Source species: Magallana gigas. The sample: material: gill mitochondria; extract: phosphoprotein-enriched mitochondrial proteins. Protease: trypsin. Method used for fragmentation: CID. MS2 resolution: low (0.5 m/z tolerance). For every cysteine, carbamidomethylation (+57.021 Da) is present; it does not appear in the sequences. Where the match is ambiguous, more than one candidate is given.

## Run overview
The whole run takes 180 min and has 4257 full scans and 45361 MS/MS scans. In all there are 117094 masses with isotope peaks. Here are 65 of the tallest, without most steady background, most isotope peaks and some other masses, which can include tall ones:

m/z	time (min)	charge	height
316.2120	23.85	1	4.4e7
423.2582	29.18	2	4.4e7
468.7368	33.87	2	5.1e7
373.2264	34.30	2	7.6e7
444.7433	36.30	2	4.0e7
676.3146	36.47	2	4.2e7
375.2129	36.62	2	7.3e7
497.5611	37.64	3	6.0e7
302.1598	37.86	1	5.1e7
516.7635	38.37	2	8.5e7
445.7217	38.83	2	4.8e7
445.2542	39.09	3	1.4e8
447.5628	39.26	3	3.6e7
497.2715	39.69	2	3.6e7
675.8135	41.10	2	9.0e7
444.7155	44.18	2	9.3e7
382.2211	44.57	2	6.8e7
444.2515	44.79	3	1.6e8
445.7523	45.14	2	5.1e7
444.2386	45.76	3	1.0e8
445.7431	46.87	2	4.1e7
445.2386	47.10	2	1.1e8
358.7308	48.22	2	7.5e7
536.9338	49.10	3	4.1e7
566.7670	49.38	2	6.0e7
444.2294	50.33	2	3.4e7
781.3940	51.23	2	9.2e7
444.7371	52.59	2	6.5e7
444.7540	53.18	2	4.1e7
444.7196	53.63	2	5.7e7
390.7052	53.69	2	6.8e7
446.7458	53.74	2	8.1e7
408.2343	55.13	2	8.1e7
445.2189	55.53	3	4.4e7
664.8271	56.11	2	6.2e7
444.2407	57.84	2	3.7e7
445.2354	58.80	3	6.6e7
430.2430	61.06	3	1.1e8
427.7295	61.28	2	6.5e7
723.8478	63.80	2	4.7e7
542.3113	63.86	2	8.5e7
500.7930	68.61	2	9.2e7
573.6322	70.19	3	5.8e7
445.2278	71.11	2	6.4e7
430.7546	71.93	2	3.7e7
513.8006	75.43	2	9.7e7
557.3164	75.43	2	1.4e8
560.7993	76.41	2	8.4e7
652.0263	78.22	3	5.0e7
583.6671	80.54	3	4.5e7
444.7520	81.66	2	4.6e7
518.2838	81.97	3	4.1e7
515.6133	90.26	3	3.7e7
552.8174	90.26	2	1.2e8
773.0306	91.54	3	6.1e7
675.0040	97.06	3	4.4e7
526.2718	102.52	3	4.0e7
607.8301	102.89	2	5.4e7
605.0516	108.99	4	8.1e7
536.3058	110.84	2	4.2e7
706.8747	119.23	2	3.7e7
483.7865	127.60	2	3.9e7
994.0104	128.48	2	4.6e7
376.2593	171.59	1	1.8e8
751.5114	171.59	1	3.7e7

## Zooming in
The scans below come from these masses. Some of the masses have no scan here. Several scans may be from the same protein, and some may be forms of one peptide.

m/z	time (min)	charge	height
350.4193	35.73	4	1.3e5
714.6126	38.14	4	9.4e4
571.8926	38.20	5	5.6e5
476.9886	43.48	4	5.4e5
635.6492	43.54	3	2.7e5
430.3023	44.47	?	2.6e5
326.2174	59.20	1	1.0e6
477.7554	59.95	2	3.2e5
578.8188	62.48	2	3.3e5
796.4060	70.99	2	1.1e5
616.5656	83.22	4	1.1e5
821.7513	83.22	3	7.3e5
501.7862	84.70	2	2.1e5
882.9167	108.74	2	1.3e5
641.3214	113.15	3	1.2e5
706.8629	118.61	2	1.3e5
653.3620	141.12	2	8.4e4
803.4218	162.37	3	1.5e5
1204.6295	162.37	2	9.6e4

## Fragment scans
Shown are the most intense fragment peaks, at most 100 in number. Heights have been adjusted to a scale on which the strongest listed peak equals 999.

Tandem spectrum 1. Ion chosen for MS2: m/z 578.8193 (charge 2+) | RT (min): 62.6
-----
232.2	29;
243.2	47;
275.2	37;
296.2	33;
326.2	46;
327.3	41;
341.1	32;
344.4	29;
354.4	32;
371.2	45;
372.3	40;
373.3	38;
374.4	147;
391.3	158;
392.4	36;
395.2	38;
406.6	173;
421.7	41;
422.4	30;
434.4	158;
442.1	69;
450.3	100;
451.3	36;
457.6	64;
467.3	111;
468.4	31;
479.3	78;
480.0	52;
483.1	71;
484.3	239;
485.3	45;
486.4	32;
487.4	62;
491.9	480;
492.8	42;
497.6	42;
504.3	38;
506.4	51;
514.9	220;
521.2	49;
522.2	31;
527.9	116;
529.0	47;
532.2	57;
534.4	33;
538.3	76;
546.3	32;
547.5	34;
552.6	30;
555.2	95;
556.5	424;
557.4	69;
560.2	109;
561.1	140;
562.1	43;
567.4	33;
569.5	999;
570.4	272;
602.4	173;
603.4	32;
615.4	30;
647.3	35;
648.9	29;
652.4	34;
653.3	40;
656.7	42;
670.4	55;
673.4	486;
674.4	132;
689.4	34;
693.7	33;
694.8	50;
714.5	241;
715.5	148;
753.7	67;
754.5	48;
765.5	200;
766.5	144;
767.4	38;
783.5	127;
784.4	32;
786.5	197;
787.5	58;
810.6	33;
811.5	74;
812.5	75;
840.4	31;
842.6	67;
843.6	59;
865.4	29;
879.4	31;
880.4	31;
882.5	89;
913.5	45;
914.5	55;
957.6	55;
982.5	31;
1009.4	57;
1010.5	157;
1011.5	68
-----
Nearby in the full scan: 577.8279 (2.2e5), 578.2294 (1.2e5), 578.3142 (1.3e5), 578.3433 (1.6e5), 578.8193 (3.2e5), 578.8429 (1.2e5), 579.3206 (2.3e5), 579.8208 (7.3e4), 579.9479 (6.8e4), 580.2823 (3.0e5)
Annotated peaks: precursor-H2O^2 569.5, y6 673.4, b5 484.3, y9^2 514.9, b8-H2O 765.5, y7 786.5, y5 602.4, b10 1010.5, y3 374.4, y6+i 674.4, b8 783.5, b5-NH3 467.3, b9 882.5, b6-NH3 538.3, y4 487.4, y7+i 787.5, y8 914.5, b7 670.4, b3 243.2, b5+i 485.3, b4 371.2, b7-NH3 653.3, y2 275.2, b7-H2O 652.4, y5+i 603.4, b8+i 784.4, b5-NH3+i 468.4, b9-NH3 865.4
Candidates:
1) GANQLADIVQK - 0.99
From: Non-neuronal cytoplasmic intermediate filament protein (CGI_10010873, K1PBC0, Magallana gigas)

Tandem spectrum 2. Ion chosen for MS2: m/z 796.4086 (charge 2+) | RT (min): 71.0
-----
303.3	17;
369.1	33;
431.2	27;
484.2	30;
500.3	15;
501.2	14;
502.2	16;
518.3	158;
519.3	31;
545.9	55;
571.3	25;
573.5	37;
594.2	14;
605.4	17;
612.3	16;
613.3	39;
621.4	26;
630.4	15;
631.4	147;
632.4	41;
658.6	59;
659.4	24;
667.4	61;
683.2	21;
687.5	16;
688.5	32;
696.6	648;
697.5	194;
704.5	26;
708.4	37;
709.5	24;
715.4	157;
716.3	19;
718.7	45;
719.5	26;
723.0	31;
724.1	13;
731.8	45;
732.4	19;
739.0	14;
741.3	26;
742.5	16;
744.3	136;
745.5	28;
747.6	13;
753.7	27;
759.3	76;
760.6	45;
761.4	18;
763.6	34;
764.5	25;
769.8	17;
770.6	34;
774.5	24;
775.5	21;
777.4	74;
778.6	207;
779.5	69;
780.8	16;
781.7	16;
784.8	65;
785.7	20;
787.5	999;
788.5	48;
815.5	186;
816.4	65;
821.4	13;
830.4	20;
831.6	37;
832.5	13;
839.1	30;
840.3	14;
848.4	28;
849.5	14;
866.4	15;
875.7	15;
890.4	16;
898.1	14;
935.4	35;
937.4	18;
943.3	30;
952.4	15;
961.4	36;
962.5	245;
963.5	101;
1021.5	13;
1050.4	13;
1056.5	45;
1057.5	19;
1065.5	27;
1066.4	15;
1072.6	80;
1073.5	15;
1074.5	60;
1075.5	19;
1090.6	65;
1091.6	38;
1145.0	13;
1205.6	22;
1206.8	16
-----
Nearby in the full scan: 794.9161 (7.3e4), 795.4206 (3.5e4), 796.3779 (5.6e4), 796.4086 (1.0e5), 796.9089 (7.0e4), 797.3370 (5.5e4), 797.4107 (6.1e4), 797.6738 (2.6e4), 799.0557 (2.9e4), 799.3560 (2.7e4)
Annotated peaks: precursor-H2O^2 787.5, y8 962.5, y7 815.5, y4 518.3, y5 631.4, y6 744.3, y8+i 963.5, y9-H2O 1072.6, b6-H2O 759.3, b6 777.4, y7+i 816.4, y9 1090.6, b9 1074.5, b9-H2O 1056.5, y5+i 632.4, y9+i 1091.6, b8 961.4, b3-H2O 369.1, y4+i 519.3, b4-H2O 484.2, y6+i 745.5, b7 848.4, y3 431.2, y10 1205.6, b7-H2O 830.4, b9+i 1075.5, y10+i 1206.8, y9-H2O+i 1073.5, b7+i 849.5
Candidates:
1) EEQDKFALLSQQR - 0.99
From: 3-ketoacyl-CoA thiolase B, peroxisomal (A0A8W8MCJ4, Magallana gigas)

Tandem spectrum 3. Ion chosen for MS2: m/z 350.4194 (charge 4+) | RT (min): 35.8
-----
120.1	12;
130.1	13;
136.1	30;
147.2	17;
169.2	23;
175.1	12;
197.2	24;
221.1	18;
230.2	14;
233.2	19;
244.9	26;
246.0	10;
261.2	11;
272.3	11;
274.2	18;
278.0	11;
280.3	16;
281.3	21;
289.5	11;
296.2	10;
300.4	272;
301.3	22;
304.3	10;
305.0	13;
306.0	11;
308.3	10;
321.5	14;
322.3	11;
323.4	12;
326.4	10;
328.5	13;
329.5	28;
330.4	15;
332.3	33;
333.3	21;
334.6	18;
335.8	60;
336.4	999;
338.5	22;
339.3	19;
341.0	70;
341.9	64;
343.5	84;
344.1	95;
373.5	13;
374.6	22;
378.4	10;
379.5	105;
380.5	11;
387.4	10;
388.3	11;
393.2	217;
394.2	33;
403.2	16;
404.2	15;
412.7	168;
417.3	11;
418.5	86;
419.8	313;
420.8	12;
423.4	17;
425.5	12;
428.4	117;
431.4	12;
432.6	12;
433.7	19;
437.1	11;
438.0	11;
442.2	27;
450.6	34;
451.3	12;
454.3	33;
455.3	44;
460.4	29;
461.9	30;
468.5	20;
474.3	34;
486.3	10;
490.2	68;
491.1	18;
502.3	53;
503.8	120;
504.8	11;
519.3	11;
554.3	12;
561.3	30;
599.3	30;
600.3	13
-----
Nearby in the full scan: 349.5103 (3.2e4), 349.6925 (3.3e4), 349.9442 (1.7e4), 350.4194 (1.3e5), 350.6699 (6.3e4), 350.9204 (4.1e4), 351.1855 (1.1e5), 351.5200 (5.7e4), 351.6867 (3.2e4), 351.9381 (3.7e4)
Annotated peaks: y8^3 336.4, y6^2 419.8, b4 393.2, y11^3 412.7, y8^2 503.8, b5 490.2, y7^2 455.3, b4+i 394.2, b5+i 491.1
Candidates:
1) YGGDPAFHEHIR - 0.99
From: Steroid 5-alpha reductase C-terminal domain-containing protein (A0A8W8MK55, Magallana gigas)

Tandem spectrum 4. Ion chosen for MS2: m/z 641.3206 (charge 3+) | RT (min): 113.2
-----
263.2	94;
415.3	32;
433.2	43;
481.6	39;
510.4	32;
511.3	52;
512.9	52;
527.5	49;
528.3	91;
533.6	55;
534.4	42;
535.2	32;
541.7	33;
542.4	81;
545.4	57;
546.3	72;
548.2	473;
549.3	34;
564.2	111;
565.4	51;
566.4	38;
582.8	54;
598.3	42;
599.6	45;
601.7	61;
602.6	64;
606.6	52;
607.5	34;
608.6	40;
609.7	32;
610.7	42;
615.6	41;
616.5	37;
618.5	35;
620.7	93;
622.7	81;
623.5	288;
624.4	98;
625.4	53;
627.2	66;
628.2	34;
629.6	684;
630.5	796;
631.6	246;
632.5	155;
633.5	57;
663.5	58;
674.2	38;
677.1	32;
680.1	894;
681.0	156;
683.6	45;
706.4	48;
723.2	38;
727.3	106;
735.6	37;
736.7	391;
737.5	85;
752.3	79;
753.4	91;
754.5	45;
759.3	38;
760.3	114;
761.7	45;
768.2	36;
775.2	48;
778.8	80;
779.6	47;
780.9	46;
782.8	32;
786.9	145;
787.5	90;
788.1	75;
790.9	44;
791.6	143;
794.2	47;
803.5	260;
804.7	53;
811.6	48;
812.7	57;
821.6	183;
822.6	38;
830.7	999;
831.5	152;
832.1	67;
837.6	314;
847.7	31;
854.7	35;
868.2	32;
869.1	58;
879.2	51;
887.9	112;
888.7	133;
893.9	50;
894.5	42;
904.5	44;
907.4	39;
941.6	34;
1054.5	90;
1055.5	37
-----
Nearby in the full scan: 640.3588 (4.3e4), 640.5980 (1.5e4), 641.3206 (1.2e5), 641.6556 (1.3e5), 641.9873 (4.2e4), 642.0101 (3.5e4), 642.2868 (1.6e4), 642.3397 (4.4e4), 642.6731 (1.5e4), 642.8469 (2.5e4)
Annotated peaks: y15^2 830.7, y12^2 680.1, y11^2 630.5, y13^2 736.7, y15-H2O^2 821.6, y14^2 786.9, y16^2 887.9, b5 564.2, y13-H2O^2 727.3, b2 263.2, b6 663.5, b5+i 565.4
Candidates:
1) FDSTLVGLQDALDDEKR - 0.99
From: Non-neuronal cytoplasmic intermediate filament protein (CGI_10010873, K1PBC0, Magallana gigas)

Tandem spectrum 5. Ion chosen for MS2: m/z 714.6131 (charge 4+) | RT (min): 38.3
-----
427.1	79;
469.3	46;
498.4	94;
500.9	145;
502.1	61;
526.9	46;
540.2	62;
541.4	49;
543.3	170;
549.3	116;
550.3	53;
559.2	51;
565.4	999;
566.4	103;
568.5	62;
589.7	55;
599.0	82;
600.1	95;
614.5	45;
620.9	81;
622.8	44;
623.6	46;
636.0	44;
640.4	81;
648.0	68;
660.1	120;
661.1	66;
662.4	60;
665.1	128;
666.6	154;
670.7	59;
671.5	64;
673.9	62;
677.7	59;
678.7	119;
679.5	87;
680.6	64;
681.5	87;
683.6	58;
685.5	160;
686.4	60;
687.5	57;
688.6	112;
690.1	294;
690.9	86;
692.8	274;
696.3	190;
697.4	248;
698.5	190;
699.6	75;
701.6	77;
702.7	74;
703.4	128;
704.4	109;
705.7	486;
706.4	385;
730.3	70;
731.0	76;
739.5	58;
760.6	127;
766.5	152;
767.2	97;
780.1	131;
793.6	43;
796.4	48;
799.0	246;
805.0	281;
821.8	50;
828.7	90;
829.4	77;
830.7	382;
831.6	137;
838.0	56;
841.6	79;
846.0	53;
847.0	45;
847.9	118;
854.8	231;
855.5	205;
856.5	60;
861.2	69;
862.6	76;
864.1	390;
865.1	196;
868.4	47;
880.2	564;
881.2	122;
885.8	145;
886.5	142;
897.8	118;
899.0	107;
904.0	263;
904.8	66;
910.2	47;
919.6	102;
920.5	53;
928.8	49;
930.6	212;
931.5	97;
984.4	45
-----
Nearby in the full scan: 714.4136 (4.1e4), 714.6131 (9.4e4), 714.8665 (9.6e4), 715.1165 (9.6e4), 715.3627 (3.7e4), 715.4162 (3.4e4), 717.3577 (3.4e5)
Annotated peaks: y10^2 565.4, y16^2 880.2, b16^2 864.1, y15^2 830.7, y17^2 930.6, y14^2 780.1, b10^2 549.3, b11^2 599.0, b5 559.2
Candidates:
1) VTDKDGNEHTVTVSKDEGVRPTTLEK - 0.99
From: 3-ketoacyl-CoA thiolase B, peroxisomal (A0A8W8MCJ4, Magallana gigas)

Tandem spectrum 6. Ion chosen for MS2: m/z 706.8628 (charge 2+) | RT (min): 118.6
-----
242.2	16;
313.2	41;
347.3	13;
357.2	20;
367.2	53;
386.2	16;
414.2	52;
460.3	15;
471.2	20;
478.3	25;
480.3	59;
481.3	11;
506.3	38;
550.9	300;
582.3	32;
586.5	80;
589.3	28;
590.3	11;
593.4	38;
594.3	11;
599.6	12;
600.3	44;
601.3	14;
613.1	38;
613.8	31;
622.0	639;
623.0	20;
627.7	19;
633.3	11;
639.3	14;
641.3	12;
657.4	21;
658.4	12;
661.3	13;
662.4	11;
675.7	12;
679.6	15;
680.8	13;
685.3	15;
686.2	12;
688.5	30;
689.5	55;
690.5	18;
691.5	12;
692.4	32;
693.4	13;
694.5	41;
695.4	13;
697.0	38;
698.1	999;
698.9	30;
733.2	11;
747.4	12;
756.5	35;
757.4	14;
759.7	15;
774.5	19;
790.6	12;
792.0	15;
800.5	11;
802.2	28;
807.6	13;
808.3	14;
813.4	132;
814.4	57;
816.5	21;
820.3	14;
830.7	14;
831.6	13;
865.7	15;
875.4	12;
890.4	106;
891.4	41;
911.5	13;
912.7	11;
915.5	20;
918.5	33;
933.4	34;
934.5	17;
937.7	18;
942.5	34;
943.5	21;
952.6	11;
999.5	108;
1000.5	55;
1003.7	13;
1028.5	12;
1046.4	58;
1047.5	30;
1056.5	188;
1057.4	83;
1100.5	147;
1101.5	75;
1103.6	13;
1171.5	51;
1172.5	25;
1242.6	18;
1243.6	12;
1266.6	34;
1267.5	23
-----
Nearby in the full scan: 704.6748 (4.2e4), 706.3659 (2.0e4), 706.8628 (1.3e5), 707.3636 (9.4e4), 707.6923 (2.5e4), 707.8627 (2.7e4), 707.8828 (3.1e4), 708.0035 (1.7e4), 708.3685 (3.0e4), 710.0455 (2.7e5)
Annotated peaks: precursor-H2O^2 698.1, y11^2 622.0, y10 1056.5, y7 813.4, y9 999.5, y10+i 1057.4, y4 480.3, b10 1046.4, y7+i 814.4, y9+i 1000.5, y3 367.2, b4 414.2, b6 600.3, y5 593.4, y6 756.5, b12 1266.6, y8 942.5, b9 933.4, b6-H2O 582.3, b10+i 1047.5, b12+i 1267.5, y8+i 943.5, b7 657.4, b9+i 934.5, b6+i 601.3, y6+i 757.4, b7+i 658.4, y5+i 594.3, y4+i 481.3
Candidates:
1) GLWGGEGYILGYK - 0.99
From: Large ribosomal subunit protein bL28m (CGI_10000355, K1P1G7, Magallana gigas)

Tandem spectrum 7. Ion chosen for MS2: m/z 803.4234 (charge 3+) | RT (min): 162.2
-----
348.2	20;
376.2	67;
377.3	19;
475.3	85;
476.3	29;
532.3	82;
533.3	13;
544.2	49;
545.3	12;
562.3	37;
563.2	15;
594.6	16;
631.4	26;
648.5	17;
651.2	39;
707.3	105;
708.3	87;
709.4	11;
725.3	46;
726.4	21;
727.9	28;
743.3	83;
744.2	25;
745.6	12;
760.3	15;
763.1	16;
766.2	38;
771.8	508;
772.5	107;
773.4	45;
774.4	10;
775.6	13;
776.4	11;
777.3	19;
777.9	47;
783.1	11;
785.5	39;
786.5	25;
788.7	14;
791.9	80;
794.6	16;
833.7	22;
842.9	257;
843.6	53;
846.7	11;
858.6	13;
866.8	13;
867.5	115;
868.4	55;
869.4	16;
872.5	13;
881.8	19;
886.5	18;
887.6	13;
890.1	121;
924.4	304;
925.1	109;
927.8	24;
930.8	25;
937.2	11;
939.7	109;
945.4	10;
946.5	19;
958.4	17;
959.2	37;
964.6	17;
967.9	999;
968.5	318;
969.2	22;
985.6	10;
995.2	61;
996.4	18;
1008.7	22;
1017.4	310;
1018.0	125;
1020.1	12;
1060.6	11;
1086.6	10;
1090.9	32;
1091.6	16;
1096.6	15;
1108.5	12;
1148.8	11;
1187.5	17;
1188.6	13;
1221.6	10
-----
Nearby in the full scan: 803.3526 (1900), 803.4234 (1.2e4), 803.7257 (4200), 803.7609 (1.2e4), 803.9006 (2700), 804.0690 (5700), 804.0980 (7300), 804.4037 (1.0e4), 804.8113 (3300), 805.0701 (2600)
Annotated peaks: y19^2 967.9, y15^2 771.8, y9-NH3 968.5, y20^2 1017.4, b9 or y18^2 924.4, y17^2 842.9, b8 867.5, b6-H2O or y13^2 707.3, b4 475.3, y14^2 743.3, b3 376.2, b6 725.3, y7 785.5, y12^2 651.2, b5 562.3, y21^2 1090.9, b4+i 476.3, y6-NH3 631.4, y7+i 786.5, y17-H2O^2 833.7, b6+i 726.4, b3+i 377.3, b5+i 563.2
Candidates:
1) (ac)-ADFVSYAAGALITTVTHPLGYAK - 0.99
From: Mitochondrial carrier-like protein 2 (A0A8W8MVH8, Magallana gigas)

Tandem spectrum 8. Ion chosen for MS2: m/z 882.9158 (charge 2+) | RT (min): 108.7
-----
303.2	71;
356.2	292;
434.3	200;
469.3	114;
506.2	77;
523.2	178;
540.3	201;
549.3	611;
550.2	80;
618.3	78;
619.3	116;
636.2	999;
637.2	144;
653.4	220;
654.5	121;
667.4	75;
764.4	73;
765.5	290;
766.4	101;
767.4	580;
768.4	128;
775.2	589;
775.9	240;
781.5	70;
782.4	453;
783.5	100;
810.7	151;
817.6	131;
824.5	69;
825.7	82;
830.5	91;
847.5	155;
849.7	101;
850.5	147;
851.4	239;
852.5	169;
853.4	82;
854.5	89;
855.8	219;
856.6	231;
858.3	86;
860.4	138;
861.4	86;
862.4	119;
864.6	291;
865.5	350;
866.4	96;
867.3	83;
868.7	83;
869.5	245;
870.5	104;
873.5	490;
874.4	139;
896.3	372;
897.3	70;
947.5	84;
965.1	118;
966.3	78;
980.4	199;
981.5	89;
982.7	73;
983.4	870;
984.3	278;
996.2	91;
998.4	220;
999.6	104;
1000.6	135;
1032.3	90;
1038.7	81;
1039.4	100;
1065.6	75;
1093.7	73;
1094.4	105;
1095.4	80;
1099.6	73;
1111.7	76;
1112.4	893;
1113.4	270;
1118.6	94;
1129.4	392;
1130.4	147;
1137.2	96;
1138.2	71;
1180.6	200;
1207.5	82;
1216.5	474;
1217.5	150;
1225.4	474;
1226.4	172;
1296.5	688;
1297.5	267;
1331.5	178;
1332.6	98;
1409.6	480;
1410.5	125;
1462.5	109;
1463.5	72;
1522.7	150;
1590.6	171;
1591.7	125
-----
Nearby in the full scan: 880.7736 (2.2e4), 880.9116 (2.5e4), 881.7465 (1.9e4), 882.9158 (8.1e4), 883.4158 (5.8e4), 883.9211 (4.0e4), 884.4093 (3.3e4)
Annotated peaks: y5 636.2, y9 1112.4, y8 983.4, y11 1296.5, y4 549.3, y6 767.4, precursor-H2O^2 873.5, y12 1409.6, y10 1225.4, b11 1216.5, b7 782.4, b10 1129.4, y7 896.3, b3 356.2, b7-NH3 765.5, y8+i 984.3, y9+i 1113.4, y11+i 1297.5, b8 869.5, b8-H2O 851.4, b9 998.4, b6 653.4, b5 540.3, y3 434.3, b9-H2O 980.4, b12 1331.5, b5-NH3 523.2, y10+i 1226.4, b14 1590.6, b8-H2O+i 852.5, b11+i 1217.5, y13 1522.7, b10+i 1130.4, y5+i 637.2, y6+i 768.4, y12+i 1410.5, b14+i 1591.7, b6+i 654.5, b4 469.3, b13 1462.5, y9-H2O 1094.4, b8+i 870.5, b9+i 999.6, b7-NH3+i 766.4, b7+i 783.5, b12+i 1332.6, b9-H2O+i 981.5, y10-H2O 1207.5, y4+i 550.2, y5-H2O 618.3, b7-H2O 764.4, b13+i 1463.5, y2 303.2, y7+i 897.3
Candidates:
1) NQIIALESEMSDMQR - 0.99
From: Non-neuronal cytoplasmic intermediate filament protein (CGI_10010873, K1PBC0, Magallana gigas)

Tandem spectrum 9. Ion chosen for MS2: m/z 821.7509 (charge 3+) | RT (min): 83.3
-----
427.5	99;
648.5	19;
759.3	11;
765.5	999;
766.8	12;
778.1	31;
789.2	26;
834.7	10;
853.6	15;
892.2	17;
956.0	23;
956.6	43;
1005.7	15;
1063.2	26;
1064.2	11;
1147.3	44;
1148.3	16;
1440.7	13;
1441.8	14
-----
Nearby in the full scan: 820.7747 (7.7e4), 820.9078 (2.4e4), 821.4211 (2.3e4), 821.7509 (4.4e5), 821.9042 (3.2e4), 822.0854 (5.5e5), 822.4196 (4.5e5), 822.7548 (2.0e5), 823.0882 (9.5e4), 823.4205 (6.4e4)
Annotated peaks: y22^3 765.5, y8^2 427.5, y22^2 1147.3, y15^2 778.1, y23^3 789.2, y20^2 1063.2, y18^2 956.0
Candidates:
1) VAPADVQDICVGNVGDPRPAVSAR - 0.90
From: 3-ketoacyl-CoA thiolase B, peroxisomal (A0A8W8MCJ4, Magallana gigas)

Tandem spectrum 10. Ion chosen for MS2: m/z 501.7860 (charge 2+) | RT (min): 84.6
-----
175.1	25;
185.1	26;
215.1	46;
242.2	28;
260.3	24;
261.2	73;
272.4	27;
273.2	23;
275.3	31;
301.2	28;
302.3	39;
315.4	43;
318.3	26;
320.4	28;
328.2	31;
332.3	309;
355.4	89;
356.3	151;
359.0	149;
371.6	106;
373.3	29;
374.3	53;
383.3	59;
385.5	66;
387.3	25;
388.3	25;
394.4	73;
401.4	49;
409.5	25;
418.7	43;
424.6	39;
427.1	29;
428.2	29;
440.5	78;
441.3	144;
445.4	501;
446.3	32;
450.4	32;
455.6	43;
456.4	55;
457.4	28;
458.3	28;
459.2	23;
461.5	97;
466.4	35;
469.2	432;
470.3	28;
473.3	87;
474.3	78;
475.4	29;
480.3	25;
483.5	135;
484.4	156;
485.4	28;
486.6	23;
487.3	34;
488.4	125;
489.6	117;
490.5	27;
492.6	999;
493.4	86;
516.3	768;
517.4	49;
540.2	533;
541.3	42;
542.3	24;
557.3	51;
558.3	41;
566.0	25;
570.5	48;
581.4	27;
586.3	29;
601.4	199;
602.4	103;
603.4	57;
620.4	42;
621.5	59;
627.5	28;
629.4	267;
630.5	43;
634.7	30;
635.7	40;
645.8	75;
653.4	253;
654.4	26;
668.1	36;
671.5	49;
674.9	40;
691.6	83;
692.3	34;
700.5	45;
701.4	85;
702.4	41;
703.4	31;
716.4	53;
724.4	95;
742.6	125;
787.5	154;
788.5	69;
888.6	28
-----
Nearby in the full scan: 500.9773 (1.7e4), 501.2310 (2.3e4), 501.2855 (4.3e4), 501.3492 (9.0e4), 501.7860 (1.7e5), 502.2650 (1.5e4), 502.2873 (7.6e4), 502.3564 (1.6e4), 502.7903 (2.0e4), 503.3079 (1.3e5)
Annotated peaks: precursor-H2O^2 492.6, y5 516.3, b5-H2O 540.2, y4 445.4, b4-H2O 469.2, y3 332.3, y6 629.4, b6-H2O 653.4, b3-H2O 356.3, y7 or b7 742.6, b7-H2O 724.4, b3 374.3, b6 671.5, y5+i 517.4, y6+i 630.5, b5-H2O+i 541.3, b4 487.3, y4+i 446.3, b4-H2O+i 470.3, b6-H2O+i 654.4
Candidates:
1) EMLLALANK - 0.99
From: Large ribosomal subunit protein bL28m (CGI_10000355, K1P1G7, Magallana gigas)

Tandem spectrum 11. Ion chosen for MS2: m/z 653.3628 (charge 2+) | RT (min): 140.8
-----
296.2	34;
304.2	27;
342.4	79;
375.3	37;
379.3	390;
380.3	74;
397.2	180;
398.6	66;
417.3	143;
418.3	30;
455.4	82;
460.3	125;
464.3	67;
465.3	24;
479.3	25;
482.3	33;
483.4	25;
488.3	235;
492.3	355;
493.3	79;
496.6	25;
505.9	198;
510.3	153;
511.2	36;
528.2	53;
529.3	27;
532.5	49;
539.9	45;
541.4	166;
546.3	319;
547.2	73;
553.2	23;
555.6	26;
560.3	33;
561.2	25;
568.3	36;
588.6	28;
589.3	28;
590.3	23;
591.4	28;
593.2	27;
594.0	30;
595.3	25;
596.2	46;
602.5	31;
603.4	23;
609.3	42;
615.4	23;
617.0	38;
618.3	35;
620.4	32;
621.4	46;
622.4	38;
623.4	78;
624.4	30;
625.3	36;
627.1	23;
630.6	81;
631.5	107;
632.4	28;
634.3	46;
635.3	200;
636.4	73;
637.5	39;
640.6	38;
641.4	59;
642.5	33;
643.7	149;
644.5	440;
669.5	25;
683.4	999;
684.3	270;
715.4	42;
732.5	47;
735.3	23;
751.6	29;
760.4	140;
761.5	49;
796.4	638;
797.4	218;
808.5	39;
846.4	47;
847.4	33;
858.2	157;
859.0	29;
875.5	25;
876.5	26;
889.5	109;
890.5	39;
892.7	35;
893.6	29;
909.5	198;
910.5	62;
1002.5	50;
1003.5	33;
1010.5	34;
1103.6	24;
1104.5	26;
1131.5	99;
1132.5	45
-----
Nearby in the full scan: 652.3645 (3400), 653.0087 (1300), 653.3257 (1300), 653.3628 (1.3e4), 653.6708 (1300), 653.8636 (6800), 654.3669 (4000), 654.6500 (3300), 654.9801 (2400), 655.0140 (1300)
Annotated peaks: y5 683.4, y6 796.4, precursor-H2O^2 644.5, b4-H2O 379.3, b5-H2O 492.3, y4 546.3, y5+i 684.3, y6+i 797.4, y8^2 505.9, y7 909.5, b4 397.2, y9^2 541.4, b5 510.3, y3 417.3, b7 760.4, b8 889.5, b10 1131.5, y7^2 455.4, b6 623.4, y4+i 547.2, y7+i 910.5, y4-H2O 528.2, b9 1002.5, b7+i 761.5, b10+i 1132.5, b8+i 890.5, b5+i 511.2, b3 296.2, b9+i 1003.5, y3+i 418.3, b6+i 624.4, y2 304.2
Candidates:
1) (pyro)-QIATLLHELER - 0.99
From: 3-ketoacyl-CoA thiolase B, peroxisomal (A0A8W8MCJ4, Magallana gigas)

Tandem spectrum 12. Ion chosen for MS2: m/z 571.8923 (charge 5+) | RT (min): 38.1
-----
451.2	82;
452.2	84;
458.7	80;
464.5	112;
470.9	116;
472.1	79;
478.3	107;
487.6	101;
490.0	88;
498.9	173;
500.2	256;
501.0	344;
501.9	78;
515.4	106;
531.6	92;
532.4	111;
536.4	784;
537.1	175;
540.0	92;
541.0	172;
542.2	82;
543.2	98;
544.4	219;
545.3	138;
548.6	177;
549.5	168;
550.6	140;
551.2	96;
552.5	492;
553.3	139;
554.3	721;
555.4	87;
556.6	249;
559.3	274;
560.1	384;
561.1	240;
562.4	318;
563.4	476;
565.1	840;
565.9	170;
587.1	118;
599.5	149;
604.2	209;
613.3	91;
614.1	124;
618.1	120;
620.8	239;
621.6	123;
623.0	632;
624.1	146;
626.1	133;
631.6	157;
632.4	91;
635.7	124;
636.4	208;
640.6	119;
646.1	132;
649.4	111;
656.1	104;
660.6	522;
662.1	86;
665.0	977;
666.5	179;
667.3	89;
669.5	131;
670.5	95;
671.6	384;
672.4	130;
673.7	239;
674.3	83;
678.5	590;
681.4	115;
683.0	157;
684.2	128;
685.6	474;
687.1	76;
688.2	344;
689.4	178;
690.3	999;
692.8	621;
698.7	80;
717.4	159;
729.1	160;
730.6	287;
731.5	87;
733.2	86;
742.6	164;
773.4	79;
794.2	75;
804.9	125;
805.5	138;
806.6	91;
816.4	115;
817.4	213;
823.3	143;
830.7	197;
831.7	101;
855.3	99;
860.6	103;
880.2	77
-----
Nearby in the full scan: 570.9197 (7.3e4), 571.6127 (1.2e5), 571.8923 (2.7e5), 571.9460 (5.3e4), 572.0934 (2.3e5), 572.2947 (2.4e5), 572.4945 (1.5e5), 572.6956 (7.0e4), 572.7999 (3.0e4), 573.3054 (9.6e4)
Annotated peaks: y15^3 554.3, y11^2 623.0, b19^3 671.6, y6 688.2, y13^2 or b7 730.6, b5 559.3, y15^2 830.7, b14^2 742.6, y12^2 687.1
Candidates:
1) VTDKDGNEHTVTVSKDEGVRPTTLEK - 0.98
From: 3-ketoacyl-CoA thiolase B, peroxisomal (A0A8W8MCJ4, Magallana gigas)

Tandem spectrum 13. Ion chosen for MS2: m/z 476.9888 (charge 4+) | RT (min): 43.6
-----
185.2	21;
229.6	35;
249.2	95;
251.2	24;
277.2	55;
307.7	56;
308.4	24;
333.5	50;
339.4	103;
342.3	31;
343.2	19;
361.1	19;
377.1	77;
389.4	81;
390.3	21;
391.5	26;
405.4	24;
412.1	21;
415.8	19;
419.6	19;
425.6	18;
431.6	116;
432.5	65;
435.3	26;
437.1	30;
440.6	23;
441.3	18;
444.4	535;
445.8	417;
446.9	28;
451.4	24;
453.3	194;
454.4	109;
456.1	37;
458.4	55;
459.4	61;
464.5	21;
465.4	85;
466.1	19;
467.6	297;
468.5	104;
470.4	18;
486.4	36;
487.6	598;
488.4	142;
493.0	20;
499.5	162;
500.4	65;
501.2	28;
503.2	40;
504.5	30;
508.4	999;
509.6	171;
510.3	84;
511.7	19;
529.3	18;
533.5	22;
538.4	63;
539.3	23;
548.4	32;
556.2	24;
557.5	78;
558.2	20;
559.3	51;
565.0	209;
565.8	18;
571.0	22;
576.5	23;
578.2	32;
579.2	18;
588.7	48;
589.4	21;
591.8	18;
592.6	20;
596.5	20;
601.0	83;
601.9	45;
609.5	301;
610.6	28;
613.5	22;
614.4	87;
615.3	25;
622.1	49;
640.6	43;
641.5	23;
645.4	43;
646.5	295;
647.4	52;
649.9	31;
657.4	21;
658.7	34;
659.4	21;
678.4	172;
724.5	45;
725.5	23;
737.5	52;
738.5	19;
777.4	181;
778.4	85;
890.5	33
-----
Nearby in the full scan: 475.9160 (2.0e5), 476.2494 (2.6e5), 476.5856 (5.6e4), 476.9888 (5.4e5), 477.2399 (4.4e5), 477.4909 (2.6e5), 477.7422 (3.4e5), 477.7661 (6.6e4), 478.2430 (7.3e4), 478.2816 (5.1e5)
Annotated peaks: y8^2 508.4, b7^2 445.8, y10^2 646.5, y9^2 565.0, b6 777.4, y8^3 339.4, b5 614.4, b6+i 778.4, b9^2 601.0, b6^2 389.4, b7 890.5, b5+i 615.3
Candidates:
1) LTGRWYLYM(ox)DTRGEK - 0.95
From: Fibrocystin-L (CGI_10003100, K1PXJ3, Magallana gigas)

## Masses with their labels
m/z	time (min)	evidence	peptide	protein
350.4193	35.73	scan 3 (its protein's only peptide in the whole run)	YGGDPAFHEHIR	Steroid 5-alpha reductase C-terminal domain-containing protein (A0A8W8MK55) (rests on one peptide)
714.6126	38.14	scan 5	VTDKDGNEHTVTVSKDEGVRPTTLEK	3-ketoacyl-CoA thiolase B, peroxisomal (A0A8W8MCJ4)
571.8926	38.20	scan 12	VTDKDGNEHTVTVSKDEGVRPTTLEK	3-ketoacyl-CoA thiolase B, peroxisomal (A0A8W8MCJ4)
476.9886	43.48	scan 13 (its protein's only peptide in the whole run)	LTGRWYLYM(ox)DTRGEK	Fibrocystin-L (K1PXJ3) (rests on one peptide)
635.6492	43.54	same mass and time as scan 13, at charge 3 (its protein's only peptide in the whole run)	LTGRWYLYM(ox)DTRGEK	Fibrocystin-L (K1PXJ3) (rests on one peptide)
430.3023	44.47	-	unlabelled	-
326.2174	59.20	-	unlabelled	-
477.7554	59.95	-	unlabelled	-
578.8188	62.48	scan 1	GANQLADIVQK	Non-neuronal cytoplasmic intermediate filament protein (K1PBC0)
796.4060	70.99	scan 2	EEQDKFALLSQQR	3-ketoacyl-CoA thiolase B, peroxisomal (A0A8W8MCJ4)
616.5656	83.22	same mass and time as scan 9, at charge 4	VAPADVQDICVGNVGDPRPAVSAR	3-ketoacyl-CoA thiolase B, peroxisomal (A0A8W8MCJ4)
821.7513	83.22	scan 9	VAPADVQDICVGNVGDPRPAVSAR	3-ketoacyl-CoA thiolase B, peroxisomal (A0A8W8MCJ4)
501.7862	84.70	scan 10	EMLLALANK	Large ribosomal subunit protein bL28m (K1P1G7)
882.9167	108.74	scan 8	NQIIALESEMSDMQR	Non-neuronal cytoplasmic intermediate filament protein (K1PBC0)
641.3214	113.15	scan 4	FDSTLVGLQDALDDEKR	Non-neuronal cytoplasmic intermediate filament protein (K1PBC0)
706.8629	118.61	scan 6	GLWGGEGYILGYK	Large ribosomal subunit protein bL28m (K1P1G7)
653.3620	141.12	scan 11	(pyro)-QIATLLHELER	3-ketoacyl-CoA thiolase B, peroxisomal (A0A8W8MCJ4)
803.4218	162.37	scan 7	(ac)-ADFVSYAAGALITTVTHPLGYAK	Mitochondrial carrier-like protein 2 (A0A8W8MVH8)
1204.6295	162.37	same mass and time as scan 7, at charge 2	(ac)-ADFVSYAAGALITTVTHPLGYAK	Mitochondrial carrier-like protein 2 (A0A8W8MVH8)

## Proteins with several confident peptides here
- Scans 1, 4 and 8: 3 peptides of Non-neuronal cytoplasmic intermediate filament protein (CGI_10010873, K1PBC0, Magallana gigas). These scans cover residues 144-160, 357-371 and 440-450 of its 618 residues.
- Scans 2, 5, 9, 11 and 12: 4 peptides of 3-ketoacyl-CoA thiolase B, peroxisomal (A0A8W8MCJ4, Magallana gigas). These scans cover residues 80-103, 199-211, 232-257 and 387-397 of its 426 residues.
- Scans 6 and 10: 2 peptides of Large ribosomal subunit protein bL28m (CGI_10000355, K1P1G7, Magallana gigas). These scans cover residues 79-91 and 166-174 of its 253 residues.